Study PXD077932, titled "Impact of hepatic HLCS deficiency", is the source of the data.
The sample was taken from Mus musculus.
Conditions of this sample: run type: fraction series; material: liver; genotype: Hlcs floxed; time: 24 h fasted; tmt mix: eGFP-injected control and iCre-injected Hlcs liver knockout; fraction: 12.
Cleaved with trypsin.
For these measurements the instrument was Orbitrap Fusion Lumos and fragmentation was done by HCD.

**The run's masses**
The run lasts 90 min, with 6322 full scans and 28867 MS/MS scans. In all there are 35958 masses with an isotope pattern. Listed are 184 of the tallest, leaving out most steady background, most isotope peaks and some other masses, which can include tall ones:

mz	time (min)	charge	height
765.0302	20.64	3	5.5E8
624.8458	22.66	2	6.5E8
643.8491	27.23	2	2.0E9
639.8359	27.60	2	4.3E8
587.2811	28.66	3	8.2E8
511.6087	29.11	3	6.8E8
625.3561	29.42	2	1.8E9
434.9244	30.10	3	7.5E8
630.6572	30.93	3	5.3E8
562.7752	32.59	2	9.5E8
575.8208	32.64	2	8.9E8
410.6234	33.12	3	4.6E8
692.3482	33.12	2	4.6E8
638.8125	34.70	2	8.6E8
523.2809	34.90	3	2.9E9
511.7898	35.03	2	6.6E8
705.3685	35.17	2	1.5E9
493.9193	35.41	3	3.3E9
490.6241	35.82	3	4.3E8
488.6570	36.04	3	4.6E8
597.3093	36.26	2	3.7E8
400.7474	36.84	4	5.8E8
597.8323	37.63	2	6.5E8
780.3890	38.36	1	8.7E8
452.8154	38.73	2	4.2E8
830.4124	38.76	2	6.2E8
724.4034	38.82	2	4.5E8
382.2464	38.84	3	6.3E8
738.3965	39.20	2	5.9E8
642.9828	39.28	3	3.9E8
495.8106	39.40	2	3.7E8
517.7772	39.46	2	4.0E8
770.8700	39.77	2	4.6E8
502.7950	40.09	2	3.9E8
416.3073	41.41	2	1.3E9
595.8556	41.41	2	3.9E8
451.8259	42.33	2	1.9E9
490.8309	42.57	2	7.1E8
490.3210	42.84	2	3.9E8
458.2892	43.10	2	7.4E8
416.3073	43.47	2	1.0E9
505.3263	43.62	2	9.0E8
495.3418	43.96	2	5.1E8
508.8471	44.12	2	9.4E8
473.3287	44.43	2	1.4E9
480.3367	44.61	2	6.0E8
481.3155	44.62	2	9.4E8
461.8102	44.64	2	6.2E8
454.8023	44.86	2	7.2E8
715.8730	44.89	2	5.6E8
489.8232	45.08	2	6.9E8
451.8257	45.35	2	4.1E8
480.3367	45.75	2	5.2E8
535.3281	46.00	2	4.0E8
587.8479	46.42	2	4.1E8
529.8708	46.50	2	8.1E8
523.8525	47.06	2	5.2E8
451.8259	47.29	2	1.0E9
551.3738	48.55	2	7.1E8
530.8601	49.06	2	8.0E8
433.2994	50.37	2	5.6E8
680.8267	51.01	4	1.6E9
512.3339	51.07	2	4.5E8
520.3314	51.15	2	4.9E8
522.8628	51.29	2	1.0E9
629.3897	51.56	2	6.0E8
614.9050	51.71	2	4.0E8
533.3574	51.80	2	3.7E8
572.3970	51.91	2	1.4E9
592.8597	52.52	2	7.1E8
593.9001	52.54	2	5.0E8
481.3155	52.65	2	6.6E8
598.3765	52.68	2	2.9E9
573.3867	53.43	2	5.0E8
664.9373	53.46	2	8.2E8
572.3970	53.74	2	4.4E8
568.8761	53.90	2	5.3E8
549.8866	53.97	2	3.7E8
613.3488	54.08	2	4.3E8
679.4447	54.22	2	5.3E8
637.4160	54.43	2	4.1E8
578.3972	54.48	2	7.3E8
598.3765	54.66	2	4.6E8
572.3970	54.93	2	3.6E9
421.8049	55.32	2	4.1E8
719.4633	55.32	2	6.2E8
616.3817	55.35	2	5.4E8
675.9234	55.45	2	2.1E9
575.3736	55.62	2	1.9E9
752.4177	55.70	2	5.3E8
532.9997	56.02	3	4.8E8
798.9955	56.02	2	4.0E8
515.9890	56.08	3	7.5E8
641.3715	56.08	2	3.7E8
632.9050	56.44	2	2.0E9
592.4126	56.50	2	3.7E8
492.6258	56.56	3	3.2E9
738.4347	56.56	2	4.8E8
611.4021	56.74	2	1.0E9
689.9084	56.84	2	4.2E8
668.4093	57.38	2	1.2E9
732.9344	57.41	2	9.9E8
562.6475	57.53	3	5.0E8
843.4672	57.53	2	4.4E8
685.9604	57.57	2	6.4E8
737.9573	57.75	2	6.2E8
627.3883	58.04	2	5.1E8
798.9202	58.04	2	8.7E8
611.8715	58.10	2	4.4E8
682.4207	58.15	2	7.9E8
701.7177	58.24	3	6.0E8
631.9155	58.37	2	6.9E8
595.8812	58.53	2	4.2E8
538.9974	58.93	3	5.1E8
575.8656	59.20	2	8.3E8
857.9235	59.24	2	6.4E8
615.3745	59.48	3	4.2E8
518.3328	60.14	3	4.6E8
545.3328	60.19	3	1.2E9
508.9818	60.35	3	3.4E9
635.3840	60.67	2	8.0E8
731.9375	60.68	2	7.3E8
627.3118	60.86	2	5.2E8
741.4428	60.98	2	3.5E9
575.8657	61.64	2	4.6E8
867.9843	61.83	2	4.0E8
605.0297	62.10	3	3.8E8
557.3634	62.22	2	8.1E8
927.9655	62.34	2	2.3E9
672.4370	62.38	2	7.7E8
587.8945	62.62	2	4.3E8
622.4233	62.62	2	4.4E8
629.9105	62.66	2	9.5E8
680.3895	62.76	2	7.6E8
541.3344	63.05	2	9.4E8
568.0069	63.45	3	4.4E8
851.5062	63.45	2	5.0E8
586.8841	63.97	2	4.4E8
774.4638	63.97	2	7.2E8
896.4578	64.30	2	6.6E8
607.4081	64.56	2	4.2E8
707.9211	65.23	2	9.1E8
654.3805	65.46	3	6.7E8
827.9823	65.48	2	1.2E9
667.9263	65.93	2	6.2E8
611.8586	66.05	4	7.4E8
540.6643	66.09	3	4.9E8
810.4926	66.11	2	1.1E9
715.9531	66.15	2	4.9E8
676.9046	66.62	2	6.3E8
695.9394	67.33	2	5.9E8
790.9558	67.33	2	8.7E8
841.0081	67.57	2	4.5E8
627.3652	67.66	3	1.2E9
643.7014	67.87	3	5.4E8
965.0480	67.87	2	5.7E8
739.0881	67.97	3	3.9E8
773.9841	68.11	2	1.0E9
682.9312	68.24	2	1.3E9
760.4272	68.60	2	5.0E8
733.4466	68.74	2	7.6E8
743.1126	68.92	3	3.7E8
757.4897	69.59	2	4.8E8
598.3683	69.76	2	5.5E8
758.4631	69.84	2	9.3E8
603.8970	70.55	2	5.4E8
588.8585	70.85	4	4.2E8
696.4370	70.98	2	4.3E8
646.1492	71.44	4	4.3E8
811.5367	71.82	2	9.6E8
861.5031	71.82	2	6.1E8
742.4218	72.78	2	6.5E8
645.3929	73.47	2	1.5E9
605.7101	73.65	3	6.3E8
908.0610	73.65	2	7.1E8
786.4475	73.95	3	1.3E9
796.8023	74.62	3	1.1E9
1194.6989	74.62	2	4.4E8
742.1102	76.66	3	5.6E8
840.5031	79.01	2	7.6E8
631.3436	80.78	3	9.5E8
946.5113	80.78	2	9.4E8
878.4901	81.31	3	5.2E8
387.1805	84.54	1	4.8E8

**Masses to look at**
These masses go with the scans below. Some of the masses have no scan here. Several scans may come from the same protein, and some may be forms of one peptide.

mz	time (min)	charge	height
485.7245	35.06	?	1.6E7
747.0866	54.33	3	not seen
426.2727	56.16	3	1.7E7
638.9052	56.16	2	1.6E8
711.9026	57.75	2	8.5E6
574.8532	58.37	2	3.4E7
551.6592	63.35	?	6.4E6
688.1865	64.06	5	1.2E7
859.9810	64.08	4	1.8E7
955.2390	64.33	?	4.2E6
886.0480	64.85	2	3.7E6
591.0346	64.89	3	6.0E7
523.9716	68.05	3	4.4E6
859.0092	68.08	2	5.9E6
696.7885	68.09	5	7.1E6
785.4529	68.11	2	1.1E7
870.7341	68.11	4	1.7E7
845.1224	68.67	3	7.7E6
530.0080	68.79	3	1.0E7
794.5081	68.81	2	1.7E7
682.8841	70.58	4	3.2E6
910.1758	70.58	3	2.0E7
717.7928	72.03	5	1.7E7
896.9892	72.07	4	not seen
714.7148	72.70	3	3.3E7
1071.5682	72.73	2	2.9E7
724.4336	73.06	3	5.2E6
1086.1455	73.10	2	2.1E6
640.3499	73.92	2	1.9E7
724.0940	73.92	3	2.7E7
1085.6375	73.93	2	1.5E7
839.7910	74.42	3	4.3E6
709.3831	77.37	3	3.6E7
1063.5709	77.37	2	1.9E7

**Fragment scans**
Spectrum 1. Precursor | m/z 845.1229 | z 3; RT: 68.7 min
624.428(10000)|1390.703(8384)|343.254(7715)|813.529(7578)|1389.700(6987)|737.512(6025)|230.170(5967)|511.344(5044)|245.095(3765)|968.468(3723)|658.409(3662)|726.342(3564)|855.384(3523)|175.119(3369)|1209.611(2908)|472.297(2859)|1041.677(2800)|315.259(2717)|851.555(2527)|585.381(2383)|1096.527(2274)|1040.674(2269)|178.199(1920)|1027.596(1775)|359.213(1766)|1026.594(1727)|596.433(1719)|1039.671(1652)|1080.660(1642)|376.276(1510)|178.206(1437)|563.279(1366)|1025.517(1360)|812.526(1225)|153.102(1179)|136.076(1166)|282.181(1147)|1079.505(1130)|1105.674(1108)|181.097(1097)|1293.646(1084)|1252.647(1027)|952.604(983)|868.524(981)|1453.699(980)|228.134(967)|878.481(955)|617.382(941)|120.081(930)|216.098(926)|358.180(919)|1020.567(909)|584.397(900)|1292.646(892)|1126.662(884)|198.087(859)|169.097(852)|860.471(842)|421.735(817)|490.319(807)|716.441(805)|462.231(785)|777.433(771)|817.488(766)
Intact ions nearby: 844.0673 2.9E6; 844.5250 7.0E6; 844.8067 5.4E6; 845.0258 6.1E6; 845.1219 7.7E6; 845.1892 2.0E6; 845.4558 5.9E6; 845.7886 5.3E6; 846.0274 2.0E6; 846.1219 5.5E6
Sequence: [TMT6plex]-IPALLNTQPM[Oxidation]LQLEYTATDR
Conf.: confident, 99%
Source protein: Fatty acid synthase (Fasn, P19096)
Peak labels:
b4: 624.428
y12-CH4SO 13C: 1390.703
b1: 343.254
y12-CH4SO: 1389.700
b5: 737.512
intact tag: 230.170
b3: 511.344
int. PM[Oxidation]: 245.095
y8: 968.468
y6: 726.342
y7: 855.384
y1: 175.119
y10: 1209.611
a1: 315.259
b6: 851.555
y9: 1096.527
a4: 596.433
b8: 1080.660
y5: 563.279
immonium Y: 136.076
int. PAL: 282.181
y9-NH3: 1079.505
y11-CH4SO 13C: 1293.646
b7: 952.604
y12: 1453.699
int. LN: 228.134
int. NT: 216.098
int. PM[Oxidation]L: 358.180
y11-CH4SO: 1292.646
int. NT-H2O: 198.087
int. PA: 169.097
y4: 462.231

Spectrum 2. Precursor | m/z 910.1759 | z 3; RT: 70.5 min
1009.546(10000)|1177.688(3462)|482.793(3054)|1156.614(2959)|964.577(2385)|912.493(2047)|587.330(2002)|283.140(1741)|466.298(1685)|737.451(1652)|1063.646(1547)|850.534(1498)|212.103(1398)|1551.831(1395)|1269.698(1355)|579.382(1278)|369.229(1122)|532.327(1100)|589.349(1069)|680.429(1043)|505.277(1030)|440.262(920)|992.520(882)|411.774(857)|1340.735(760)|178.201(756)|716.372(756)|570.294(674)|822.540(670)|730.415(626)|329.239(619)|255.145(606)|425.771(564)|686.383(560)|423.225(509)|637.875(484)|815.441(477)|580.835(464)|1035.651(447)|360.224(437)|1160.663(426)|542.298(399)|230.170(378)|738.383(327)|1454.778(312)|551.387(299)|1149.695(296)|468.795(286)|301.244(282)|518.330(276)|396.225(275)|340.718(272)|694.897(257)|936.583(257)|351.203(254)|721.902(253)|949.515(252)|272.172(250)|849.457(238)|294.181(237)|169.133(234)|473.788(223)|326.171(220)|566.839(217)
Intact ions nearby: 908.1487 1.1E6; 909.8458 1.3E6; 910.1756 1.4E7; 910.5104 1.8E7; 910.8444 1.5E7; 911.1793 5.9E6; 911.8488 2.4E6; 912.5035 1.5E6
Sequence: [TMT6plex]-VHLTGINVNPNALFPPVEFPAPR
Conf.: confident, 99%
Source protein: Fatty acid synthase (Fasn, P19096)
Peak labels:
y9: 1009.546
b9: 1177.688
b7 2+: 482.793
y10: 1156.614
b7: 964.577
y8: 912.493
y5: 587.330
int. PNA: 283.140
b2: 466.298
b5: 737.451
b8: 1063.646
b6: 850.534
int. NP: 212.103
y14: 1551.831
y11: 1269.698
b3: 579.382
b5 2+: 369.229
b8 2+: 532.327
b9 2+: 589.349
b4: 680.429
y9 2+: 505.277
y4: 440.262
y9-NH3: 992.520
y12: 1340.735
y6: 716.372
int. PPVEF: 570.294
a6: 822.540
b12 2+: 730.415
b1: 329.239
y2-NH3: 255.145
b6 2+: 425.771
b11-NH3 2+: 686.383
int. PPVE: 423.225
b10 2+: 637.875
y7: 815.441
b9-NH3 2+: 580.835
a8: 1035.651
b5-H2O 2+: 360.224
b9-NH3: 1160.663
intact tag: 230.170
y13: 1454.778
a3: 551.387
a9: 1149.695
a1: 301.244
int. PNAL: 396.225
b4 2+: 340.718
b11 2+: 694.897
a7: 936.583
b12-NH3 2+: 721.902
y2: 272.172
int. PPV: 294.181
b7-H2O 2+: 473.788
int. PVE: 326.171

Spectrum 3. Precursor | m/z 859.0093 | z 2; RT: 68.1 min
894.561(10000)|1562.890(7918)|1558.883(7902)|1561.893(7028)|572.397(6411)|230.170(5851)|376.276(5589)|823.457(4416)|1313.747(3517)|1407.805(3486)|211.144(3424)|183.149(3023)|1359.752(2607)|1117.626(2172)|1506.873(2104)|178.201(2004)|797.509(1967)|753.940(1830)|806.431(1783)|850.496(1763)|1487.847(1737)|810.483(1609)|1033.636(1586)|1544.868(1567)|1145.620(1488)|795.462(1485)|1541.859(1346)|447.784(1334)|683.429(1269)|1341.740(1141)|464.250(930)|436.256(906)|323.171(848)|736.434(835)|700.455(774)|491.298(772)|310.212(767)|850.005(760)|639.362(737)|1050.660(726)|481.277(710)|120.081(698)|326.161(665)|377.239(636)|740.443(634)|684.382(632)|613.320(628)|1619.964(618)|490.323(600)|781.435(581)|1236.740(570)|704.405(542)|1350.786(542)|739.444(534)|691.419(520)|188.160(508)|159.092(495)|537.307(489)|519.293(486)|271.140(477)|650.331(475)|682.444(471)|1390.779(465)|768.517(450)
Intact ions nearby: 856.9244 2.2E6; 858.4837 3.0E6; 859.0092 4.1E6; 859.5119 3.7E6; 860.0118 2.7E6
Sequence: unassigned

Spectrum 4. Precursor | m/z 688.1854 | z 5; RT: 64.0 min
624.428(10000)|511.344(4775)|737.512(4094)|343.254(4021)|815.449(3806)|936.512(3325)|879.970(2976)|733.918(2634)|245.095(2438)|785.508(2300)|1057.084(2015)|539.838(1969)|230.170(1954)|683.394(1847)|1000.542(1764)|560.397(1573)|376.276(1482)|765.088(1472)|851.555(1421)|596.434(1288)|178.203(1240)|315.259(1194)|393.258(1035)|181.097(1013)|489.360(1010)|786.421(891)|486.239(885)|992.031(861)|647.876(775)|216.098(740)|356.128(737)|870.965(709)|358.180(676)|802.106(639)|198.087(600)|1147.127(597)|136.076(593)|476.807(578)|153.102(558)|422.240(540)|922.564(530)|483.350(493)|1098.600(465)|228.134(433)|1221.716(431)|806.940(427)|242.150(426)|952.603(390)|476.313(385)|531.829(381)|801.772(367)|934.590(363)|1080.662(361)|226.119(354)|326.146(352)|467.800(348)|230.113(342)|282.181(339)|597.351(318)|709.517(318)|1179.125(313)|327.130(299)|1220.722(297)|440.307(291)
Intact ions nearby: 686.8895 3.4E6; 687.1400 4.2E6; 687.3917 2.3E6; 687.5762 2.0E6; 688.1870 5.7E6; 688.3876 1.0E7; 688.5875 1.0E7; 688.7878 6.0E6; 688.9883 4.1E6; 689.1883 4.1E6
Relative to scan 1, this peptide measures about 903.54 Da heavier. Shared peaks include scan 1's b1, b3, b4, b5, b6, b7 and b8.
Sequence: [TMT6plex]-IPALLNTQPM[Oxidation]LQLEYTATDRHPQALK[TMT6plex]
Conf.: confident, 99%
Source protein: Fatty acid synthase (Fasn, P19096)
Peak labels:
b4: 624.428
b3: 511.344
b5: 737.512
b1: 343.254
y12 2+: 815.449
y14 2+: 936.512
y13 2+: 879.970
y11 2+: 733.918
int. PM[Oxidation]: 245.095
y5: 785.508
y16 2+: 1057.084
y7 2+: 539.838
intact tag: 230.170
y10 2+: 683.394
y15 2+: 1000.542
y3: 560.397
y1: 376.276
b6: 851.555
a4: 596.434
a1: 315.259
y5 2+: 393.258
y2: 489.360
y18 3+: 786.421
int. QPM[Oxidation]L: 486.239
y15-NH3 2+: 992.031
y9 2+: 647.876
int. NT: 216.098
y13-H2O 2+: 870.965
int. PM[Oxidation]L: 358.180
int. NT-H2O: 198.087
y18-CH4SO 2+: 1147.127
immonium Y: 136.076
y6: 922.564
a3: 483.350
int. LN: 228.134
y12-NH3 2+: 806.940
int. LQ: 242.150
b7: 952.603
b7-H2O: 934.590
b8: 1080.662
int. QP: 226.119
int. TQ: 230.113
int. PAL: 282.181
y8 2+: 597.351
a5: 709.517
y18 2+: 1179.125
b2: 440.307

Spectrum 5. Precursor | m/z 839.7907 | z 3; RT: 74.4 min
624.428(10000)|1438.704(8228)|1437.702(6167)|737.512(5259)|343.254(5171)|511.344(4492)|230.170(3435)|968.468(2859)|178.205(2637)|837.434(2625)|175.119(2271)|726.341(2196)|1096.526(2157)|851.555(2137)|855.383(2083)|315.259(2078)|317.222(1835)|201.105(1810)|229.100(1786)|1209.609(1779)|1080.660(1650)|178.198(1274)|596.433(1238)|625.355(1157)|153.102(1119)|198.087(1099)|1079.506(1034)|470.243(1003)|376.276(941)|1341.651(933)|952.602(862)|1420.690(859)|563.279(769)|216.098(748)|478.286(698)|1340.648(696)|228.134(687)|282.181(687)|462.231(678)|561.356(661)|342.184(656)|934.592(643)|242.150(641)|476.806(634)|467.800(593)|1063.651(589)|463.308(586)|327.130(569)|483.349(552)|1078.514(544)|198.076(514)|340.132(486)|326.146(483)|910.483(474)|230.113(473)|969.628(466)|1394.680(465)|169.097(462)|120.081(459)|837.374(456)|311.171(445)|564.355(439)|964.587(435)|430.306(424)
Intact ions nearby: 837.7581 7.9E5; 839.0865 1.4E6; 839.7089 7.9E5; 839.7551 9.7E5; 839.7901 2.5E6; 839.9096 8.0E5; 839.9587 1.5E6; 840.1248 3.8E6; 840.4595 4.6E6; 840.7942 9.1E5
Against scan 1, the neutral mass is about 16.00 Da lighter. Shared peaks include that scan's y1, y4, y5, y6, y7, y8, y9 and y10. Shifted by that mass: that scan's y12 to 1437.702.
Sequence: [TMT6plex]-IPALLNTQPMLQLEYTATDR
Conf.: confident, 99%
Source protein: Fatty acid synthase (Fasn, P19096)
Peak labels:
b4: 624.428
y12 13C: 1438.704
y12: 1437.702
b5: 737.512
b1: 343.254
b3: 511.344
intact tag: 230.170
y8: 968.468
y1: 175.119
y6: 726.341
y9: 1096.526
b6: 851.555
y7: 855.383
a1: 315.259
int. PM-CO: 201.105
int. PM: 229.100
y10: 1209.609
b8: 1080.660
a4: 596.433
int. NT-H2O: 198.087
y9-NH3: 1079.506
int. QPML: 470.243
y11 13C: 1341.651
b7: 952.602
y5: 563.279
int. NT: 216.098
y11: 1340.648
int. LN: 228.134
int. PAL: 282.181
y4: 462.231
int. PML: 342.184
b7-H2O: 934.592
int. LQ: 242.150
a3: 483.349
y9-H2O: 1078.514
int. TQ: 230.113
int. PA: 169.097
y7-H2O: 837.374

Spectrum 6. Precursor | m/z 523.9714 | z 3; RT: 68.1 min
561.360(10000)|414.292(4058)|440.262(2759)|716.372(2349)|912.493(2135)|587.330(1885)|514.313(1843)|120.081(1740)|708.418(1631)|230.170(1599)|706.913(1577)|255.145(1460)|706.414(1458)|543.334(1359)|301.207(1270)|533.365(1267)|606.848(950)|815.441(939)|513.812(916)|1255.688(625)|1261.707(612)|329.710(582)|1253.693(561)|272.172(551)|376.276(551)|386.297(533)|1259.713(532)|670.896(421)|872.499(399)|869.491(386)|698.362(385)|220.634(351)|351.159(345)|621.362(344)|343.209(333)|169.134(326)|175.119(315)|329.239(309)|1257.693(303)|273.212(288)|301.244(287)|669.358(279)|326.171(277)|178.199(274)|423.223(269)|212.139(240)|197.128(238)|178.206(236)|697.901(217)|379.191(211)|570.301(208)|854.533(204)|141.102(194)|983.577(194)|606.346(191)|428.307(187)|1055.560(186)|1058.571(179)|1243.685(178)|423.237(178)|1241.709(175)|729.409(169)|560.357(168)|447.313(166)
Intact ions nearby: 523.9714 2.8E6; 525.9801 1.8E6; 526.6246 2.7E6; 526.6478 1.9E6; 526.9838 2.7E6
Relative to scan 2, the neutral mass is about 1158.61 Da lighter. Shared peaks include scan 2's y2, y4, y5, y6, y7 and y8.
Sequence: [TMT6plex]-ALFPPVEFPAPR
Conf.: confident, 99%
Source protein: Fatty acid synthase (Fasn, P19096)
Peak labels:
b3: 561.360
b2: 414.292
y4: 440.262
y6: 716.372
y8: 912.493
y5: 587.330
immonium F: 120.081
intact tag: 230.170
y2-NH3: 255.145
b1: 301.207
a3: 533.365
y7: 815.441
y2: 272.172
a2: 386.297
y6-H2O: 698.362
y4 2+: 220.634
y3: 343.209
int. PV-CO: 169.134
y1: 175.119
a1: 273.212
int. PVE: 326.171
int. PPVE: 423.223
int. PV: 197.128
y5-NH3: 570.301
b6: 854.533
b7: 983.577
y4-NH3: 423.237

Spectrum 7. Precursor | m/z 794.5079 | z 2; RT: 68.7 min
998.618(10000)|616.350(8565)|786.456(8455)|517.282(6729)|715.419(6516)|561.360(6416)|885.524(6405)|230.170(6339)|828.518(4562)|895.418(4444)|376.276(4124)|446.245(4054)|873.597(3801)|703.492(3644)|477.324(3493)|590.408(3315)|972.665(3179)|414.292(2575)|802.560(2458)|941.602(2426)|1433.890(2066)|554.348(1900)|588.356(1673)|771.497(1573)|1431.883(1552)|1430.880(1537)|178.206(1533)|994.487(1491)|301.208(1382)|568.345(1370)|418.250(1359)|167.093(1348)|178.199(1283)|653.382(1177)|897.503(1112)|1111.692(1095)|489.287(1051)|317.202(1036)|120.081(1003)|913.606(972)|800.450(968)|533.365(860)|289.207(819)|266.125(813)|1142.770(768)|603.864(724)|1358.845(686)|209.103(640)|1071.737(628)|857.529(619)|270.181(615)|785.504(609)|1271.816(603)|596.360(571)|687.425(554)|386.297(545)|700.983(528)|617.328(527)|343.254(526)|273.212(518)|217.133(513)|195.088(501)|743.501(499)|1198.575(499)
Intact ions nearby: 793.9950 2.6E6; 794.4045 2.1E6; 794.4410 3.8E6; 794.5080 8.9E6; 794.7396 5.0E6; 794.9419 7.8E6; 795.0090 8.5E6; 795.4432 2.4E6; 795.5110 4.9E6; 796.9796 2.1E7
Sequence: [TMT6plex]-SEAVVAVLLTK[TMT6plex]
Conf.: confident, 99%
Source protein: Fatty acid synthase (Fasn, P19096)
Peak labels:
b4: 616.350
b6: 786.456
b3: 517.282
b5: 715.419
b7: 885.524
intact tag: 230.170
y1: 376.276
b2: 446.245
y6: 873.597
y4: 703.492
y2: 477.324
y3: 590.408
y7: 972.665
y5: 802.560
a4: 588.356
a2: 418.250
b9: 1111.692
a3: 489.287
b1: 317.202
a1: 289.207
y9: 1142.770
y8: 1071.737
a7: 857.529
int. AVV: 270.181
prec-H2O 2+: 785.504
y10: 1271.816
a5: 687.425

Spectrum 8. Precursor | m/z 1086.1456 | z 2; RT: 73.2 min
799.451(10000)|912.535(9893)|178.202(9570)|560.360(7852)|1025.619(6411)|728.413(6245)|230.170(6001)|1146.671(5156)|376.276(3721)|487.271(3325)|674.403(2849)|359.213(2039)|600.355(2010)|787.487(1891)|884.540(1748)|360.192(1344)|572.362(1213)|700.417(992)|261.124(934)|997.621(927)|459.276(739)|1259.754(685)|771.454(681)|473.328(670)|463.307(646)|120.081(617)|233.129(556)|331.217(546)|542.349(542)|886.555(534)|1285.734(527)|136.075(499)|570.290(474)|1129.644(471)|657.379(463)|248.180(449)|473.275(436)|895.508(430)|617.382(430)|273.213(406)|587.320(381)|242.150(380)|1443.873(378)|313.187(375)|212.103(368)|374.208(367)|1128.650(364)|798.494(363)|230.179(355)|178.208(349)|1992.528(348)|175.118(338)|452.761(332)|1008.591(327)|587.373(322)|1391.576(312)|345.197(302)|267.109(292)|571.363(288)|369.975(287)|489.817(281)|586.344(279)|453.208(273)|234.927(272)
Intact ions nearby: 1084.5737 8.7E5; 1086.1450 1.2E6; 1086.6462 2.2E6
Sequence: [TMT6plex]-EQLQALIPYVLNPSK[TMT6plex]
Conf.: confident, 99%
Source protein: Atlastin-3 (Atl3, Q91YH5)
Peak labels:
b5: 799.451
b6: 912.535
y3: 560.360
b7: 1025.619
b4: 728.413
intact tag: 230.170
y8: 1146.671
y1: 376.276
b2: 487.271
y4: 674.403
b1: 359.213
b3: 600.355
y5: 787.487
a6: 884.540
int. PYV: 360.192
a3: 572.362
a4: 700.417
int. PY: 261.124
a7: 997.621
a2: 459.276
y9: 1259.754
a5: 771.454
y2: 463.307
int. PY-CO: 233.129
a1: 331.217
y3-H2O: 542.349
y6: 886.555
b9: 1285.734
immonium Y: 136.075
y8-NH3: 1129.644
y4-NH3: 657.379
int. IPYV: 473.275
b6-NH3: 895.508
int. PYVLN: 587.320
int. QL: 242.150
y11: 1443.873
int. LQA: 313.187
int. NP: 212.103
int. IPY: 374.208
y8-H2O: 1128.650
b7-NH3: 1008.591

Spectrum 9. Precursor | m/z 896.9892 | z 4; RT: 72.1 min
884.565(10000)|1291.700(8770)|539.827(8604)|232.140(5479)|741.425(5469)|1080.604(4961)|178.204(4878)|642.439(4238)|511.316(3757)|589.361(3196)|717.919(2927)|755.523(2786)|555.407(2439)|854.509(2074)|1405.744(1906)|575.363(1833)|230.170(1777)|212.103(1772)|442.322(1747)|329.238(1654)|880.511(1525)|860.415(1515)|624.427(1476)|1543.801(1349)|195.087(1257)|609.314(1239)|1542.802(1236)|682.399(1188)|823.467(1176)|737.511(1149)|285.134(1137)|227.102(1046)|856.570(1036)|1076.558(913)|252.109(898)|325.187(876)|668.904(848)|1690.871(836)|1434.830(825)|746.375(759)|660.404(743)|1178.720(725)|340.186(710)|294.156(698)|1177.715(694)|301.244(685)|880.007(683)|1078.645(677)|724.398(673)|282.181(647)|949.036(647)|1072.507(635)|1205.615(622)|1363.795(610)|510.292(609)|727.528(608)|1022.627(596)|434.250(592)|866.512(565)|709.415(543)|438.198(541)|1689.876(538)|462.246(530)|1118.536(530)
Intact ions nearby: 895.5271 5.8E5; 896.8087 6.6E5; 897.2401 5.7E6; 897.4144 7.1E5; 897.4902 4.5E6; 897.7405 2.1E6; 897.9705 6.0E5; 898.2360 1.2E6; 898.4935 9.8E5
Sequence: [TMT6plex]-VLLSLEHGVWAPNLHFHNPNPEIPALLDGR
Conf.: confident, 99%
Source protein: Fatty acid synthase (Fasn, P19096)
Peak labels:
b6: 884.565
y12: 1291.700
b8 2+: 539.827
y2: 232.140
y7: 741.425
y10: 1080.604
b4: 642.439
b7 2+: 511.316
b9 2+: 589.361
b11 2+: 717.919
b5: 755.523
b3: 555.407
y8: 854.509
y13: 1405.744
intact tag: 230.170
int. PN: 212.103
b2: 442.322
b1: 329.238
b4-H2O: 624.427
y14 13C: 1543.801
int. HG: 195.087
int. PNLHF: 609.314
y14: 1542.802
b10 2+: 682.399
b13 2+: 823.467
b5-H2O: 737.511
int. HF: 285.134
int. PE: 227.102
a6: 856.570
int. HN: 252.109
int. PNL: 325.187
y15 13C: 1690.871
b11: 1434.830
int. PNLHFH: 746.375
b9 13C: 1178.720
int. PEI: 340.186
int. HGV: 294.156
b9: 1177.715
a1: 301.244
b14 2+: 880.007
b8: 1078.645
y7-NH3: 724.398
int. IPA: 282.181
b10: 1363.795
int. PALLD: 510.292
a5: 727.528
int. PNPE: 438.198
y15: 1689.876
int. PNLH: 462.246

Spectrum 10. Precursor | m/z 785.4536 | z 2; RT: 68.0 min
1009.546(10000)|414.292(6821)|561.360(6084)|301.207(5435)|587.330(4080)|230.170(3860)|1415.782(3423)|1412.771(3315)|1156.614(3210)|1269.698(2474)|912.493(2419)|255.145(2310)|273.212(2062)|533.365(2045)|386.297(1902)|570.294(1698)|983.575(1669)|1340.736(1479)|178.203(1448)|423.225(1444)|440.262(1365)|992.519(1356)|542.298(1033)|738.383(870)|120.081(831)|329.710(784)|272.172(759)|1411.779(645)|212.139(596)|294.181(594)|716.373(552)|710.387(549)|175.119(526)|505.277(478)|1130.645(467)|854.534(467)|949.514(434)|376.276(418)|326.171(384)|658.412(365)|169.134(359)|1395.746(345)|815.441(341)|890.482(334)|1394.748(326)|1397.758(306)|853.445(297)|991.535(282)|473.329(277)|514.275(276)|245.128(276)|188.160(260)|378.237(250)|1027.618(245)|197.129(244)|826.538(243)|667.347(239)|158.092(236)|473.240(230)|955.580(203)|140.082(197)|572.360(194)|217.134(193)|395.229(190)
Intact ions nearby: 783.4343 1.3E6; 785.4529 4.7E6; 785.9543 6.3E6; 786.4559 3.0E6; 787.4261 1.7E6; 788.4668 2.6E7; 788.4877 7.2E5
Same neutral mass as scan 6, at another charge and at about the same time. Shared peaks include scan 6's b7, y1, y2, y4, y5, y6, y7 and y8.
Sequence: [TMT6plex]-ALFPPVEFPAPR
Conf.: confident, 99%
Source protein: Fatty acid synthase (Fasn, P19096)
Peak labels:
y9: 1009.546
b2: 414.292
b3: 561.360
b1: 301.207
y5: 587.330
intact tag: 230.170
y10: 1156.614
y11: 1269.698
y8: 912.493
y2-NH3: 255.145
a1: 273.212
a3: 533.365
a2: 386.297
int. PPVEF: 570.294
b7: 983.575
int. PPVE: 423.225
y4: 440.262
y9-NH3: 992.519
immonium F: 120.081
y2: 272.172
int. PPV: 294.181
y6: 716.373
y1: 175.119
y9 2+: 505.277
b8: 1130.645
b6: 854.534
int. PVE: 326.171
b4: 658.412
int. PV-CO: 169.134
y7: 815.441
y9-H2O: 991.535
int. FP: 245.128
int. PV: 197.129
a6: 826.538
int. PPVEFP: 667.347
y1-NH3: 158.092
int. PVEF: 473.240
a7: 955.580
int. FP-CO: 217.134

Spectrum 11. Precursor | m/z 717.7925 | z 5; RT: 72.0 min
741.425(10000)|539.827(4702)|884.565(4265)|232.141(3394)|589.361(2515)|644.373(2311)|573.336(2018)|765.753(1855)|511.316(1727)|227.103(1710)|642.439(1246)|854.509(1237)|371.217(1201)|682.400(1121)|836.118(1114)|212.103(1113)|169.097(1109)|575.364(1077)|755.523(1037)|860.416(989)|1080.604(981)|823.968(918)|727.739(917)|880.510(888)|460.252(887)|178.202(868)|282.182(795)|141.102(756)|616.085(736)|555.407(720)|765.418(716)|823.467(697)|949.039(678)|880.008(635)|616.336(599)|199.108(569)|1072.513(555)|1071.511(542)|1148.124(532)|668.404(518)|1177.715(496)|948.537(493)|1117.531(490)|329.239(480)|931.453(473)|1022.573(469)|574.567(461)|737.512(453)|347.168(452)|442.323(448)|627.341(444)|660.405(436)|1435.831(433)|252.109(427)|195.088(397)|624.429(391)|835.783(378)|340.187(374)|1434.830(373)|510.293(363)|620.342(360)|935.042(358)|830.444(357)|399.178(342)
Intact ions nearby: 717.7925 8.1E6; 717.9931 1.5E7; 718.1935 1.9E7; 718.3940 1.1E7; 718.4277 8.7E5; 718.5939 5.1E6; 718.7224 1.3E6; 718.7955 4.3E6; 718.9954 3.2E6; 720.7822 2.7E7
Same neutral mass as scan 9, in a different charge state and at about the same time. Shared peaks include scan 9's b10 2+, b11, b13 2+, b14 2+, y2, y7, y8 and y10.
Sequence: [TMT6plex]-VLLSLEHGVWAPNLHFHNPNPEIPALLDGR
Conf.: confident, 99%
Source protein: Fatty acid synthase (Fasn, P19096)
Peak labels:
y7: 741.425
b8 2+: 539.827
b6: 884.565
y2: 232.141
b9 2+: 589.361
y6: 644.373
y5: 573.336
b18 3+ 13C: 765.753
b7 2+: 511.316
int. PE: 227.103
b4: 642.439
y8: 854.509
y7 2+: 371.217
b10 2+: 682.400
int. PN: 212.103
int. AP: 169.097
b5: 755.523
y10: 1080.604
b13 2+ 13C: 823.968
b14 2+ 13C: 880.510
y4: 460.252
int. IPA: 282.182
int. AP-CO: 141.102
b3: 555.407
b18 3+: 765.418
b13 2+: 823.467
b15 2+ 13C: 949.039
b14 2+: 880.008
int. PE-CO: 199.108
b9: 1177.715
b15 2+: 948.537
b1: 329.239
b5-H2O: 737.512
y3: 347.168
b2: 442.323
y6-NH3: 627.341
b11 13C: 1435.831
int. HN: 252.109
int. HG: 195.088
b4-H2O: 624.429
b20 3+: 835.783
int. PEI: 340.187
b11: 1434.830
int. PALLD: 510.293
int. FHN: 399.178

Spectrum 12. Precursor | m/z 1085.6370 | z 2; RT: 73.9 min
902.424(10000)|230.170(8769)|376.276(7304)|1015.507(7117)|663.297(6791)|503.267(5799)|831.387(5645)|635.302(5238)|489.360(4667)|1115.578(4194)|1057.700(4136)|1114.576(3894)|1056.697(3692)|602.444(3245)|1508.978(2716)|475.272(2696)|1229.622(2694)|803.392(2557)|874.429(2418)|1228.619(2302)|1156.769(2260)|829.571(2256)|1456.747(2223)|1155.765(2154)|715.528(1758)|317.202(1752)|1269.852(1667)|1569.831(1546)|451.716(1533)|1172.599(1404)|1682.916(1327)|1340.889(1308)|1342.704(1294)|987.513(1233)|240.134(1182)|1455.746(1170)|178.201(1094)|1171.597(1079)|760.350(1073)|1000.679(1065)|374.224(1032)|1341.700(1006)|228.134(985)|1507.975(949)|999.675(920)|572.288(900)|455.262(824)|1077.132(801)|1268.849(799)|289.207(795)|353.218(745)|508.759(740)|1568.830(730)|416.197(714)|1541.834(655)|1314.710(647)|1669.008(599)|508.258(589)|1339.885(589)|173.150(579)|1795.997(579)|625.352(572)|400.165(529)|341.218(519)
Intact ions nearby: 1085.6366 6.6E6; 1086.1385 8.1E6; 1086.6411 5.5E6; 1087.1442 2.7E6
Sequence: [TMT6plex]-SGEC[Carbamidomethyl]PAALVGGINLLLK[TMT6plex]
Conf.: confident, 99%
Source protein: Fatty acid synthase (Fasn, P19096)
Peak labels:
b7: 902.424
intact tag: 230.170
y1: 376.276
b8: 1015.507
b4: 663.297
b3: 503.267
b6: 831.387
a4: 635.302
y2: 489.360
b9 13C: 1115.578
y8 13C: 1057.700
b9: 1114.576
y8: 1056.697
y3: 602.444
a3: 475.272
b11 13C: 1229.622
a6: 803.392
a7: 874.429
b11: 1228.619
y9 13C: 1156.769
y5: 829.571
y9: 1155.765
y4: 715.528
b1: 317.202
b10 13C: 1172.599
b12 13C: 1342.704
a8: 987.513
int. PAA: 240.134
b13: 1455.746
b10: 1171.597
b5: 760.350
y7 13C: 1000.679
b2: 374.224
b12: 1341.700
int. IN: 228.134
y13: 1507.975
y7: 999.675
prec-NH3 2+: 1077.132
y10: 1268.849
a1: 289.207
int. PAAL: 353.218
b14: 1568.830
y11: 1339.885
int. C[Carbamidomethyl]PAA: 400.165
int. INL: 341.218

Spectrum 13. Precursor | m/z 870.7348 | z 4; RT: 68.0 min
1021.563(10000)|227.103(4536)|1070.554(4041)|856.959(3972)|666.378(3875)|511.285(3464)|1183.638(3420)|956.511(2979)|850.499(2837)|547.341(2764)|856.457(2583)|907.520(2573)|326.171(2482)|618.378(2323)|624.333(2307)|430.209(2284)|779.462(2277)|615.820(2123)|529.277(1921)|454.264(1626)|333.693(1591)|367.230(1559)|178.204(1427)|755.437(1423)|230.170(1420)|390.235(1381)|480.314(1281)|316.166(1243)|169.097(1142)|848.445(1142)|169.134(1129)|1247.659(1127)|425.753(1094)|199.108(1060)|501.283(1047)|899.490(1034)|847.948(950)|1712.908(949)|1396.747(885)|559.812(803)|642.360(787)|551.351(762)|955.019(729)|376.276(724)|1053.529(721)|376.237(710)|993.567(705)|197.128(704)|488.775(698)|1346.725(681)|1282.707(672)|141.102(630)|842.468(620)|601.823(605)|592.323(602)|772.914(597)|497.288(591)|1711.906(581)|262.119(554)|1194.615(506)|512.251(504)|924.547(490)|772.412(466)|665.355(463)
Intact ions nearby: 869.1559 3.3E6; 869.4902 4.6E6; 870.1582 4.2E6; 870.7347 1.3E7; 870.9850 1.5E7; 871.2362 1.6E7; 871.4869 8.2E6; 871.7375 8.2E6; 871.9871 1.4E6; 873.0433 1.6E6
Sequence: [TMT6plex]-HIADLAGNPEVILPVPAFNVINGGSHAGNK[TMT6plex]
Conf.: confident, 99%
Source protein: Alpha-enolase (Eno1, P17182)
Peak labels:
b8: 1021.563
int. PE: 227.103
y9: 1070.554
y15 2+ 13C: 856.959
b4: 666.378
b8 2+: 511.285
y10: 1183.638
y8: 956.511
b6: 850.499
y3: 547.341
y15 2+: 856.457
b7: 907.520
int. PEV: 326.171
y4: 618.378
b10 2+: 624.333
int. PAFN: 430.209
b5: 779.462
b10-NH3 2+: 615.820
int. PAFNV: 529.277
b7 2+: 454.264
b4 2+: 333.693
b1: 367.230
y5: 755.437
intact tag: 230.170
b5 2+: 390.235
b2: 480.314
int. PAF: 316.166
int. PA: 169.097
y15-NH3 2+ 13C: 848.445
int. PV-CO: 169.134
b10: 1247.659
b6 2+: 425.753
int. PE-CO: 199.108
y7: 899.490
y15-NH3 2+: 847.948
y15 13C: 1712.908
y12: 1396.747
b9 2+: 559.812
int. PAFNVI: 642.360
b3: 551.351
y1: 376.276
y9-NH3: 1053.529
a8: 993.567
int. PV: 197.128
b11: 1346.725
y11: 1282.707
int. PA-CO: 141.102
y6: 842.468
y10 2+: 592.323
y13 2+ 13C: 772.914
y15: 1711.906
int. FN: 262.119
y13 2+: 772.412
b11-NH3 2+: 665.355

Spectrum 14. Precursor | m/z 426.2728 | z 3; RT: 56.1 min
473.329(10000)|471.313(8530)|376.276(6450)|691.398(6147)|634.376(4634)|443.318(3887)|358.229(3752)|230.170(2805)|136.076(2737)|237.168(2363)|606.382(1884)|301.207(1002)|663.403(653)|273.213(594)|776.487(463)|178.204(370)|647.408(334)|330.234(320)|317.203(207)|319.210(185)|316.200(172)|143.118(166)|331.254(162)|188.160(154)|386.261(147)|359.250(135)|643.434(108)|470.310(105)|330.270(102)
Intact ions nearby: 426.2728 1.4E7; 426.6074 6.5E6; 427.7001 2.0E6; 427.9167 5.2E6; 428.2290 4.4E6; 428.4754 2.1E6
Sequence: [TMT6plex]-AGLYGLPK[TMT6plex]
Conf.: confident, 99%
Source protein: Fatty acid synthase (Fasn, P19096)
Peak labels:
y2: 473.329
b3: 471.313
y1: 376.276
b5: 691.398
b4: 634.376
a3: 443.318
b2: 358.229
intact tag: 230.170
immonium Y: 136.076
y2 2+: 237.168
a4: 606.382
b1: 301.207
a5: 663.403
a1: 273.213
a2: 330.234
y1-NH3: 359.250
y4: 643.434

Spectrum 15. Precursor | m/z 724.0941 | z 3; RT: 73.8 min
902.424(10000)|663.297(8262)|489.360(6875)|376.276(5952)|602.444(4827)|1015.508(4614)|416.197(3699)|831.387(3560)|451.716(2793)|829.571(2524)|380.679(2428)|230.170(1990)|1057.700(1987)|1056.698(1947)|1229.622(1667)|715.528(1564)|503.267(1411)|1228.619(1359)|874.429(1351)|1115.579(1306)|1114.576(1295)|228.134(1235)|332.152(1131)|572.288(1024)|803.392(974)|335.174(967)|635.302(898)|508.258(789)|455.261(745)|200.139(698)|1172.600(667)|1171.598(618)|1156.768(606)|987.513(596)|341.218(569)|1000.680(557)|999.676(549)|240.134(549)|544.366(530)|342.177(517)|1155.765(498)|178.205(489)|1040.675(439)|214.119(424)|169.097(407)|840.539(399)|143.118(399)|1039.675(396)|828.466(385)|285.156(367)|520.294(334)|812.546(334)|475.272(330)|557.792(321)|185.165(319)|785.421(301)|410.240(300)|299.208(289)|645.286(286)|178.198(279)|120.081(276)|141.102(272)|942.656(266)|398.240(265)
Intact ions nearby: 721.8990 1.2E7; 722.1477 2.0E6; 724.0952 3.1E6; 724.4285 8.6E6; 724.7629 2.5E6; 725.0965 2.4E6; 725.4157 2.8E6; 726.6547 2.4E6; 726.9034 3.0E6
The same neutral mass as scan 12, at another charge and at about the same time. Shared peaks include scan 12's y1, y2, y3, y4, y5, y7, y8 and y9.
Sequence: [TMT6plex]-SGEC[Carbamidomethyl]PAALVGGINLLLK[TMT6plex]
Conf.: confident, 99%
Source protein: Fatty acid synthase (Fasn, P19096)
Peak labels:
b7: 902.424
b4: 663.297
y2: 489.360
y1: 376.276
y3: 602.444
b8: 1015.508
b6: 831.387
y5: 829.571
intact tag: 230.170
y8 13C: 1057.700
y8: 1056.698
b11 13C: 1229.622
y4: 715.528
b3: 503.267
b11: 1228.619
a7: 874.429
b9 13C: 1115.579
b9: 1114.576
int. IN: 228.134
a6: 803.392
a4: 635.302
int. IN-CO: 200.139
b10 13C: 1172.600
b10: 1171.598
y9 13C: 1156.768
a8: 987.513
int. INL: 341.218
y7 13C: 1000.680
y7: 999.676
int. PAA: 240.134
int. GGIN: 342.177
y9: 1155.765
y8-NH3 13C: 1040.675
int. VGG: 214.119
int. PA: 169.097
y8-NH3: 1039.675
int. GIN: 285.156
y5-NH3: 812.546
a3: 475.272
b4-H2O: 645.286
int. PA-CO: 141.102
y6: 942.656
int. GINL: 398.240

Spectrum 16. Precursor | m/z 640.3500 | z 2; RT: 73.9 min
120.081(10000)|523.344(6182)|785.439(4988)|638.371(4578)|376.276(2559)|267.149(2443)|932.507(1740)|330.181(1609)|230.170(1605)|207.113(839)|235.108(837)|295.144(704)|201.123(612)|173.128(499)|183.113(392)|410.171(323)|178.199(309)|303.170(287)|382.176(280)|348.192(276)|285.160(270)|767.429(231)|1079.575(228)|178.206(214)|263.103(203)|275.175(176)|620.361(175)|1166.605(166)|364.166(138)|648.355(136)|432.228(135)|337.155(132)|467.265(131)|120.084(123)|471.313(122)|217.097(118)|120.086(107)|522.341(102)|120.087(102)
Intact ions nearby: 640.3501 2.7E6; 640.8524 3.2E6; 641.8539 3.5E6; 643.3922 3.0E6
Sequence: LSFFFDFK[TMT6plex]
Conf.: confident, 99%
Source protein: Fatty acid synthase (Fasn, P19096)
Peak labels:
immonium F: 120.081
y2: 523.344
y4: 785.439
y3: 638.371
y1: 376.276
int. FF-CO: 267.149
y5: 932.507
b3-H2O: 330.181
intact tag: 230.170
int. SF-CO: 207.113
int. SF: 235.108
int. FF: 295.144
b2: 201.123
a2: 173.128
b2-H2O: 183.113
int. FFD: 410.171
int. SFF: 382.176
b3: 348.192
y4-H2O: 767.429
y6: 1079.575
int. FD: 263.103
y3-H2O: 620.361
y7: 1166.605
int. SFF-H2O: 364.166
int. SF-H2O: 217.097

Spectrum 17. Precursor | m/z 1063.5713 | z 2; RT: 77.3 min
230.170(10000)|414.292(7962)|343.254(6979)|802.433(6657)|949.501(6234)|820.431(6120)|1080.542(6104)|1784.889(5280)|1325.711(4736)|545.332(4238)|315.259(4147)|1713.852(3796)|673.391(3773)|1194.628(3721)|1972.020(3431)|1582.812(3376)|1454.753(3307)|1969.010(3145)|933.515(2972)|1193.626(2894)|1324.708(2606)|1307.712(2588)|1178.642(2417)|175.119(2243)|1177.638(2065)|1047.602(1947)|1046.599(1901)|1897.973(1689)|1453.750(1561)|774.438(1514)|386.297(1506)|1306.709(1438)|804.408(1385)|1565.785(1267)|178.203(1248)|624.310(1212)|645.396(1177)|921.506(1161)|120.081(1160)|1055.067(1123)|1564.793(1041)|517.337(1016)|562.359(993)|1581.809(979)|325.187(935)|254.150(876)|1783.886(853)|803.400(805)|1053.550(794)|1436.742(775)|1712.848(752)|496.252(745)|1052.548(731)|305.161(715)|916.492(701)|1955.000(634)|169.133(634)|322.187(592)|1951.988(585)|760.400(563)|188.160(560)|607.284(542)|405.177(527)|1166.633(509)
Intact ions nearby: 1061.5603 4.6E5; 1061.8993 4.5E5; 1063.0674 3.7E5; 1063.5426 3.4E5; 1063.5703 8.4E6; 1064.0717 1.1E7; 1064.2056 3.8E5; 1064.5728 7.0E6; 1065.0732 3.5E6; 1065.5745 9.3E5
Sequence: [TMT6plex]-LAMQEFMILPVGASSFR
Conf.: confident, 99%
Source protein: Alpha-enolase (Eno1, P17182)
Peak labels:
intact tag: 230.170
b2: 414.292
b1: 343.254
b5: 802.433
b6: 949.501
y8: 820.431
b7: 1080.542
b3: 545.332
a1: 315.259
b4: 673.391
b8 13C: 1194.628
y9: 933.515
b8: 1193.626
y12: 1324.708
y11 13C: 1178.642
y1: 175.119
y11: 1177.638
y10 13C: 1047.602
y10: 1046.599
y13: 1453.750
a5: 774.438
a2: 386.297
b9: 1306.709
y14-NH3 13C: 1565.785
y6: 624.310
a4: 645.396
a6: 921.506
immonium F: 120.081
prec-NH3 2+: 1055.067
y14-NH3: 1564.793
a3: 517.337
y14: 1581.809
int. PVGA: 325.187
int. PVG: 254.150
y16: 1783.886
y8-NH3: 803.400
a7 13C: 1053.550
y15: 1712.848
y4: 496.252
a7: 1052.548
y2-NH3: 305.161
y9-NH3: 916.492
y2: 322.187
y6-NH3: 607.284
int. QEF: 405.177

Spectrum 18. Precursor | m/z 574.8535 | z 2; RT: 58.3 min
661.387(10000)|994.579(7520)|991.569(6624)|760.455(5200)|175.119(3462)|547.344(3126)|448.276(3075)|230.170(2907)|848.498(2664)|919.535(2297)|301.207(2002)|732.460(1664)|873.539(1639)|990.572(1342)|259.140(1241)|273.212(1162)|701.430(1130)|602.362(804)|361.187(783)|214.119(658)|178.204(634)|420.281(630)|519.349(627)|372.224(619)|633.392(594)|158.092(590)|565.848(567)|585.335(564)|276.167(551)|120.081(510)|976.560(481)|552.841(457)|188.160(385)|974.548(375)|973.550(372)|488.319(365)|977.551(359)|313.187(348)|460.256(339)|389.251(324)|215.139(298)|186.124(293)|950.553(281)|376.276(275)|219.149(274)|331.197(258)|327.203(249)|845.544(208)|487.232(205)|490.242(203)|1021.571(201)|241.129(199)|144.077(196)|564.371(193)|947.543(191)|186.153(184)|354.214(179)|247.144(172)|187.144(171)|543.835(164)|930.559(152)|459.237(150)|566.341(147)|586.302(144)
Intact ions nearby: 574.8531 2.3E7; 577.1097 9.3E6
Sequence: [TMT6plex]-AFVNVLTR
Conf.: confident, 99%
Source protein: Fatty acid synthase (Fasn, P19096)
Peak labels:
b4: 661.387
b5: 760.455
y1: 175.119
b3: 547.344
b2: 448.276
intact tag: 230.170
y7: 848.498
b1: 301.207
a5: 732.460
b6: 873.539
y2-NH3: 259.140
a1: 273.212
y6: 701.430
y5: 602.362
int. FVN: 361.187
int. VN: 214.119
a2: 420.281
a3: 519.349
y3-NH3: 372.224
a4: 633.392
y1-NH3: 158.092
prec-H2O 2+: 565.848
y5-NH3: 585.335
y2: 276.167
immonium F: 120.081
y4: 488.319
int. VNV: 313.187
int. FVNV: 460.256
y3: 389.251
int. LT: 215.139
int. VN-CO: 186.124
int. FV-CO: 219.149
int. NVL: 327.203
a6: 845.544
int. FV: 247.144
int. LT-CO: 187.144
prec-NH3 2+: 566.341

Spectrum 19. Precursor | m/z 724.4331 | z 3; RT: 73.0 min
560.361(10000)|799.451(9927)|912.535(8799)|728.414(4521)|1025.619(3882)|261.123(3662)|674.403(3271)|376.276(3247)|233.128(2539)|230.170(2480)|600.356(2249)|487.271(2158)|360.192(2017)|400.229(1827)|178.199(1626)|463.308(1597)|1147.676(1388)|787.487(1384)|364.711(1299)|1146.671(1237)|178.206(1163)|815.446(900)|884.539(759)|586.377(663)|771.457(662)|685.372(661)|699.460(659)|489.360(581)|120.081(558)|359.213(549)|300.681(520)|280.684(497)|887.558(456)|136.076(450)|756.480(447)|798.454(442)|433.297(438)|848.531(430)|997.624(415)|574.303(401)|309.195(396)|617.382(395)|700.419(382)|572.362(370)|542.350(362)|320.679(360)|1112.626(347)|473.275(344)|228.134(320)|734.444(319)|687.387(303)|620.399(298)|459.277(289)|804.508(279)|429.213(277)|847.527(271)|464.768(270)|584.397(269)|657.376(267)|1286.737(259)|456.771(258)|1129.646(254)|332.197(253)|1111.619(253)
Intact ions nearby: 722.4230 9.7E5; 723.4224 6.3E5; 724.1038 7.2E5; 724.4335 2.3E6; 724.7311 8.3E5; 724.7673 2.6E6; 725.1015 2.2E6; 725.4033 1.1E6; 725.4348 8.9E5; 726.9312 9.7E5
Same neutral mass as scan 8, at another charge and at about the same time. Shared peaks include scan 8's b6, b7, y1, y2, y3, y4, y5 and y8.
Sequence: [TMT6plex]-EQLQALIPYVLNPSK[TMT6plex]
Conf.: confident, 99%
Source protein: Atlastin-3 (Atl3, Q91YH5)
Peak labels:
y3: 560.361
b5: 799.451
b6: 912.535
b4: 728.414
b7: 1025.619
int. PY: 261.123
y4: 674.403
y1: 376.276
int. PY-CO: 233.128
intact tag: 230.170
b3: 600.356
b2: 487.271
int. PYV: 360.192
y2: 463.308
y8 13C: 1147.676
y5: 787.487
y8: 1146.671
a6: 884.539
a5: 771.457
b1: 359.213
y3 2+: 280.684
immonium Y: 136.076
a7: 997.624
a4: 700.419
a3: 572.362
y3-H2O: 542.350
int. IPYV: 473.275
int. LN: 228.134
a2: 459.277
y4-NH3: 657.376
y8-NH3: 1129.646

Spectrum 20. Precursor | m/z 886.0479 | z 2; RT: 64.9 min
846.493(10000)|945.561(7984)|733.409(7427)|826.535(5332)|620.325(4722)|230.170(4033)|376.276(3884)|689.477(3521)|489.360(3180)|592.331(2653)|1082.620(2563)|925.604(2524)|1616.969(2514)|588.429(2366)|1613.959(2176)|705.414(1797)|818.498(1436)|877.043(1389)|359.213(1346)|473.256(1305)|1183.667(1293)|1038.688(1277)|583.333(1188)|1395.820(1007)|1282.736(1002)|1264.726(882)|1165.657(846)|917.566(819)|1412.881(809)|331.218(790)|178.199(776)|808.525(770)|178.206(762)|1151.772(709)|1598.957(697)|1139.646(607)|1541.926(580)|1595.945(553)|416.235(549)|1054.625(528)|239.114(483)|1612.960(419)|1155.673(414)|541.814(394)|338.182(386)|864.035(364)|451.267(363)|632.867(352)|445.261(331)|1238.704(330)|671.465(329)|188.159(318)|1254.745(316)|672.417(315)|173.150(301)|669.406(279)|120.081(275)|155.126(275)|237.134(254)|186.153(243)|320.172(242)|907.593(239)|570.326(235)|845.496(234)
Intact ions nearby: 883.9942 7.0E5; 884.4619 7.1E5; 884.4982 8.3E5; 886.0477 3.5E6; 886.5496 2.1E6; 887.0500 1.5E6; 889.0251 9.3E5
Sequence: [TMT6plex]-EGGFLLVHTVLK[TMT6plex]
Conf.: confident, 99%
Source protein: Fatty acid synthase (Fasn, P19096)
Peak labels:
b6: 846.493
b7: 945.561
b5: 733.409
y5: 826.535
b4: 620.325
intact tag: 230.170
y1: 376.276
y4: 689.477
y2: 489.360
a4: 592.331
b8: 1082.620
y6: 925.604
y3: 588.429
a5: 705.414
a6: 818.498
prec-H2O 2+: 877.043
b1: 359.213
b3: 473.256
b9: 1183.667
y7: 1038.688
b9-H2O 2+: 583.333
b11: 1395.820
b10: 1282.736
b10-H2O: 1264.726
b9-H2O: 1165.657
a7: 917.566
y11: 1412.881
a1: 331.218
y5-H2O: 808.525
y8: 1151.772
b2: 416.235
a8: 1054.625
int. HT: 239.114
a9: 1155.673
b8 2+: 541.814
int. VHT: 338.182
int. LVHT: 451.267
b10-H2O 2+: 632.867
a3: 445.261
y4-H2O: 671.465
a10: 1254.745
immonium F: 120.081
int. VH: 237.134
int. VHT-H2O: 320.172
y6-H2O: 907.593

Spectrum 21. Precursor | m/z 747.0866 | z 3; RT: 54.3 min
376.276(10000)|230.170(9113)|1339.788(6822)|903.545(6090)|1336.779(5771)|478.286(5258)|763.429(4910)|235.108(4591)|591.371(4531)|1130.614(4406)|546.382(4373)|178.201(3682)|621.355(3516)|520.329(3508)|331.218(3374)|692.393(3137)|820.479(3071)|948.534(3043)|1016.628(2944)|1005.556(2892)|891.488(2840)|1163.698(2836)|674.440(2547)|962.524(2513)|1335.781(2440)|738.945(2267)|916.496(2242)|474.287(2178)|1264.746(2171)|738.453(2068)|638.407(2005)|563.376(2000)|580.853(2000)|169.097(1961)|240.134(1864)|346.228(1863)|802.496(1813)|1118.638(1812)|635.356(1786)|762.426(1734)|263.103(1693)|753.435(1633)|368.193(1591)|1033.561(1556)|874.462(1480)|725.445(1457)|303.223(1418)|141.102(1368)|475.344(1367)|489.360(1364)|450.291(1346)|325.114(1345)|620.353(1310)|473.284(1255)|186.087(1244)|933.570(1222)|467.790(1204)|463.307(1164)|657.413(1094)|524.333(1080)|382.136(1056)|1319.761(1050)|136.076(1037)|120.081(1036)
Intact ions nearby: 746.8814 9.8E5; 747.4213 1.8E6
Sequence: [TMT6plex]-RVYATILNAGTNTDGSK[TMT6plex]
Conf.: probable, 90%
Source protein: Fatty acid synthase (Fasn, P19096)
Peak labels:
y1: 376.276
intact tag: 230.170
y3: 520.329
b8 2+: 580.853
y4: 635.356
b6: 933.570
y2: 463.307
immonium Y: 136.076
Probable co-eluting peptide: [TMT6plex]-TFITQQGIK[TMT6plex]/2 at m/z 747.46, with b2 478.286, y2 489.360, y3 546.382, b3 591.371, y4 674.440, y5 802.496, b5 820.479, y6 903.545, b6 948.534, b7 1005.556, y7 1016.628, b8 1118.638, y8 1163.698

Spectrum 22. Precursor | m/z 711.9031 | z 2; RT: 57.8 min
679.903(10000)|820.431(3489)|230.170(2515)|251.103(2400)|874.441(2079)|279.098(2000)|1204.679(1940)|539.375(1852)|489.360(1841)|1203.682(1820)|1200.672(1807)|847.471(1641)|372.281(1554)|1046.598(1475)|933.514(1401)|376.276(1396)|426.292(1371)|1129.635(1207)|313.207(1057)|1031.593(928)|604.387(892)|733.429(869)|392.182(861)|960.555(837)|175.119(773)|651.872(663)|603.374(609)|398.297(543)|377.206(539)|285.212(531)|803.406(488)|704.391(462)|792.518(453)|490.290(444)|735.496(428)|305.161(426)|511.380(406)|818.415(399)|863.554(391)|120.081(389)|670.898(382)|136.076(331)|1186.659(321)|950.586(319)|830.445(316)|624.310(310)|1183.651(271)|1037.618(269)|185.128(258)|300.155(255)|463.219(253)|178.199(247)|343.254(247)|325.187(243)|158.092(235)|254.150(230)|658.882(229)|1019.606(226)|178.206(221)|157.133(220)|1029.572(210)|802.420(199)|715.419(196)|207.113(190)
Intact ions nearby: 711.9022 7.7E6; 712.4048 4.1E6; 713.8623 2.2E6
Relative to scan 17, this peptide measures about 703.34 Da lighter. Recurring here: scan 17's y1, y6, y8, y9 and y10. Shifted by that mass: scan 17's b7 to 377.206 (b1 here), b8 to 490.290 (b2 here), b9 to 603.374 (b3 here).
Sequence: [TMT6plex]-M[Oxidation]ILPVGASSFR
Conf.: confident, 99%
Source protein: Alpha-enolase (Eno1, P17182)
Peak labels:
prec-CH4SO 2+: 679.903
y8: 820.431
intact tag: 230.170
b3-CH4SO: 539.375
y10: 1046.598
y9: 933.514
b2-CH4SO: 426.292
y1: 175.119
b3: 603.374
b1: 377.206
y8-NH3: 803.406
b6-CH4SO: 792.518
b2: 490.290
b5-CH4SO: 735.496
y2-NH3: 305.161
b7-CH4SO: 863.554
immonium F: 120.081
b8-CH4SO: 950.586
y6: 624.310
b9-CH4SO: 1037.618
y1-NH3: 158.092
y10-NH3: 1029.572
y8-H2O: 802.420

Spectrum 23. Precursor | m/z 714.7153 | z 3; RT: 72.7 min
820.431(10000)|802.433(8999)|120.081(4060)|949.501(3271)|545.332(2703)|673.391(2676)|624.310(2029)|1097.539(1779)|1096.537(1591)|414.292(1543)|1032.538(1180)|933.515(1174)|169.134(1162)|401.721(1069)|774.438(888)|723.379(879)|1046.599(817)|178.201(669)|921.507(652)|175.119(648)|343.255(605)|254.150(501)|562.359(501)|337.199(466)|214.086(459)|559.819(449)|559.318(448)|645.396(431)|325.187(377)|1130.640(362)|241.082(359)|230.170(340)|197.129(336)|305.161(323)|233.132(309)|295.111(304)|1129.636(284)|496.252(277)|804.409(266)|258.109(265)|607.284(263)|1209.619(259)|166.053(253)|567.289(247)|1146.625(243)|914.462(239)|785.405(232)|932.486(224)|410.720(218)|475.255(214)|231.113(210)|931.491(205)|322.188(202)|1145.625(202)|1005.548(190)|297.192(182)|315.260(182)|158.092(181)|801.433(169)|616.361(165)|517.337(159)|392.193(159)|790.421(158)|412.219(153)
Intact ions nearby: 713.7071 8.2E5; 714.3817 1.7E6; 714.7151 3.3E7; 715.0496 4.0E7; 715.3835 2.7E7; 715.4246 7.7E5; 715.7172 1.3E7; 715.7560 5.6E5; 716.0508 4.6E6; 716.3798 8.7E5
Compared with scan 17, this peptide measures about 16.00 Da heavier. Shared peaks include that scan's b6, y1, y2, y4, y6, y8, y9 and y10. Moved by the same mass: scan 17's b7 to 1096.537, b8 to 1209.619.
Sequence: [TMT6plex]-LAMQEFM[Oxidation]ILPVGASSFR
Conf.: confident, 99%
Source protein: Alpha-enolase (Eno1, P17182)
Peak labels:
y8: 820.431
b5: 802.433
immonium F: 120.081
b6: 949.501
b3: 545.332
b4: 673.391
y6: 624.310
b7 13C: 1097.539
b7: 1096.537
b2: 414.292
b7-CH4SO: 1032.538
y9: 933.515
int. PV-CO: 169.134
a5: 774.438
y7: 723.379
y10: 1046.599
a6: 921.507
y1: 175.119
b1: 343.255
int. PVG: 254.150
a4: 645.396
int. PVGA: 325.187
y11-CH4SO 13C: 1130.640
intact tag: 230.170
int. PV: 197.129
y2-NH3: 305.161
int. FM[Oxidation]: 295.111
y11-CH4SO: 1129.636
y4: 496.252
int. QE: 258.109
y6-NH3: 607.284
b8: 1209.619
y5: 567.289
b8-CH4SO 13C: 1146.625
b5-NH3: 785.405
y8 2+: 410.720
b6-H2O: 931.491
y2: 322.188
b8-CH4SO: 1145.625
a1: 315.260
y1-NH3: 158.092
a3: 517.337
y3-NH3: 392.193
int. PVGAS: 412.219

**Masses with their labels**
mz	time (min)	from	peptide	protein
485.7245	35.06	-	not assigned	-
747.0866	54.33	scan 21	[TMT6plex]-RVYATILNAGTNTDGSK[TMT6plex]	Fasn
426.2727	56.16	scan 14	[TMT6plex]-AGLYGLPK[TMT6plex]	Fasn
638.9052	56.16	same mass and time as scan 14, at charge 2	[TMT6plex]-AGLYGLPK[TMT6plex]	Fasn
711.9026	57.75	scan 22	[TMT6plex]-M[Oxidation]ILPVGASSFR	Eno1
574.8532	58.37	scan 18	[TMT6plex]-AFVNVLTR	Fasn
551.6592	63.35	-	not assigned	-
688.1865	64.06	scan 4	[TMT6plex]-IPALLNTQPM[Oxidation]LQLEYTATDRHPQALK[TMT6plex]	Fasn
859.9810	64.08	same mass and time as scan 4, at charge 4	[TMT6plex]-IPALLNTQPM[Oxidation]LQLEYTATDRHPQALK[TMT6plex]	Fasn
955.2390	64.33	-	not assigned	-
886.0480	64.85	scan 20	[TMT6plex]-EGGFLLVHTVLK[TMT6plex]	Fasn
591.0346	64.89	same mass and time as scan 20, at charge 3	[TMT6plex]-EGGFLLVHTVLK[TMT6plex]	Fasn
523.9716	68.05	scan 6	[TMT6plex]-ALFPPVEFPAPR	Fasn
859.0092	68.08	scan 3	not assigned	-
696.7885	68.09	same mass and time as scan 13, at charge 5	[TMT6plex]-HIADLAGNPEVILPVPAFNVINGGSHAGNK[TMT6plex]	Eno1
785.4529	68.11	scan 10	[TMT6plex]-ALFPPVEFPAPR	Fasn
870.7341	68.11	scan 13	[TMT6plex]-HIADLAGNPEVILPVPAFNVINGGSHAGNK[TMT6plex]	Eno1
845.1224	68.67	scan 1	[TMT6plex]-IPALLNTQPM[Oxidation]LQLEYTATDR	Fasn
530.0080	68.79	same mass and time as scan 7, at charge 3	[TMT6plex]-SEAVVAVLLTK[TMT6plex]	Fasn
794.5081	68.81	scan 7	[TMT6plex]-SEAVVAVLLTK[TMT6plex]	Fasn
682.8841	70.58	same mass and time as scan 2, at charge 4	[TMT6plex]-VHLTGINVNPNALFPPVEFPAPR	Fasn
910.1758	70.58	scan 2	[TMT6plex]-VHLTGINVNPNALFPPVEFPAPR	Fasn
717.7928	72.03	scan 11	[TMT6plex]-VLLSLEHGVWAPNLHFHNPNPEIPALLDGR	Fasn
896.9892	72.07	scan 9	[TMT6plex]-VLLSLEHGVWAPNLHFHNPNPEIPALLDGR	Fasn
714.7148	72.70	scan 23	[TMT6plex]-LAMQEFM[Oxidation]ILPVGASSFR	Eno1
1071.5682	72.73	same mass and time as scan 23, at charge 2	[TMT6plex]-LAMQEFM[Oxidation]ILPVGASSFR	Eno1
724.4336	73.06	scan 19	[TMT6plex]-EQLQALIPYVLNPSK[TMT6plex]	Atl3
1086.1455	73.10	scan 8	[TMT6plex]-EQLQALIPYVLNPSK[TMT6plex]	Atl3
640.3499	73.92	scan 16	LSFFFDFK[TMT6plex]	Fasn
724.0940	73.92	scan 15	[TMT6plex]-SGEC[Carbamidomethyl]PAALVGGINLLLK[TMT6plex]	Fasn
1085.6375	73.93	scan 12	[TMT6plex]-SGEC[Carbamidomethyl]PAALVGGINLLLK[TMT6plex]	Fasn
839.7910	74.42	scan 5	[TMT6plex]-IPALLNTQPMLQLEYTATDR	Fasn
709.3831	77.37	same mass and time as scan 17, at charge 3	[TMT6plex]-LAMQEFMILPVGASSFR	Eno1
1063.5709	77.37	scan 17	[TMT6plex]-LAMQEFMILPVGASSFR	Eno1

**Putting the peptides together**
- Scans 1, 2, 4, 5, 6, 7, 9, 10, 11, 12, 14, 15, 16, 18, 20 and 21: 12 peptides of Fatty acid synthase (Fasn, P19096). These scans cover residues 42-49, 144-151, 177-193, 225-235, 241-257, 344-373, 803-825, 1251-1276, 1333-1344 and 1524-1531 of its 2504 residues.
- Scans 13, 17, 22 and 23: 3 peptides of Alpha-enolase (Eno1, P17182). These scans cover residues 133-179 of its 434 residues.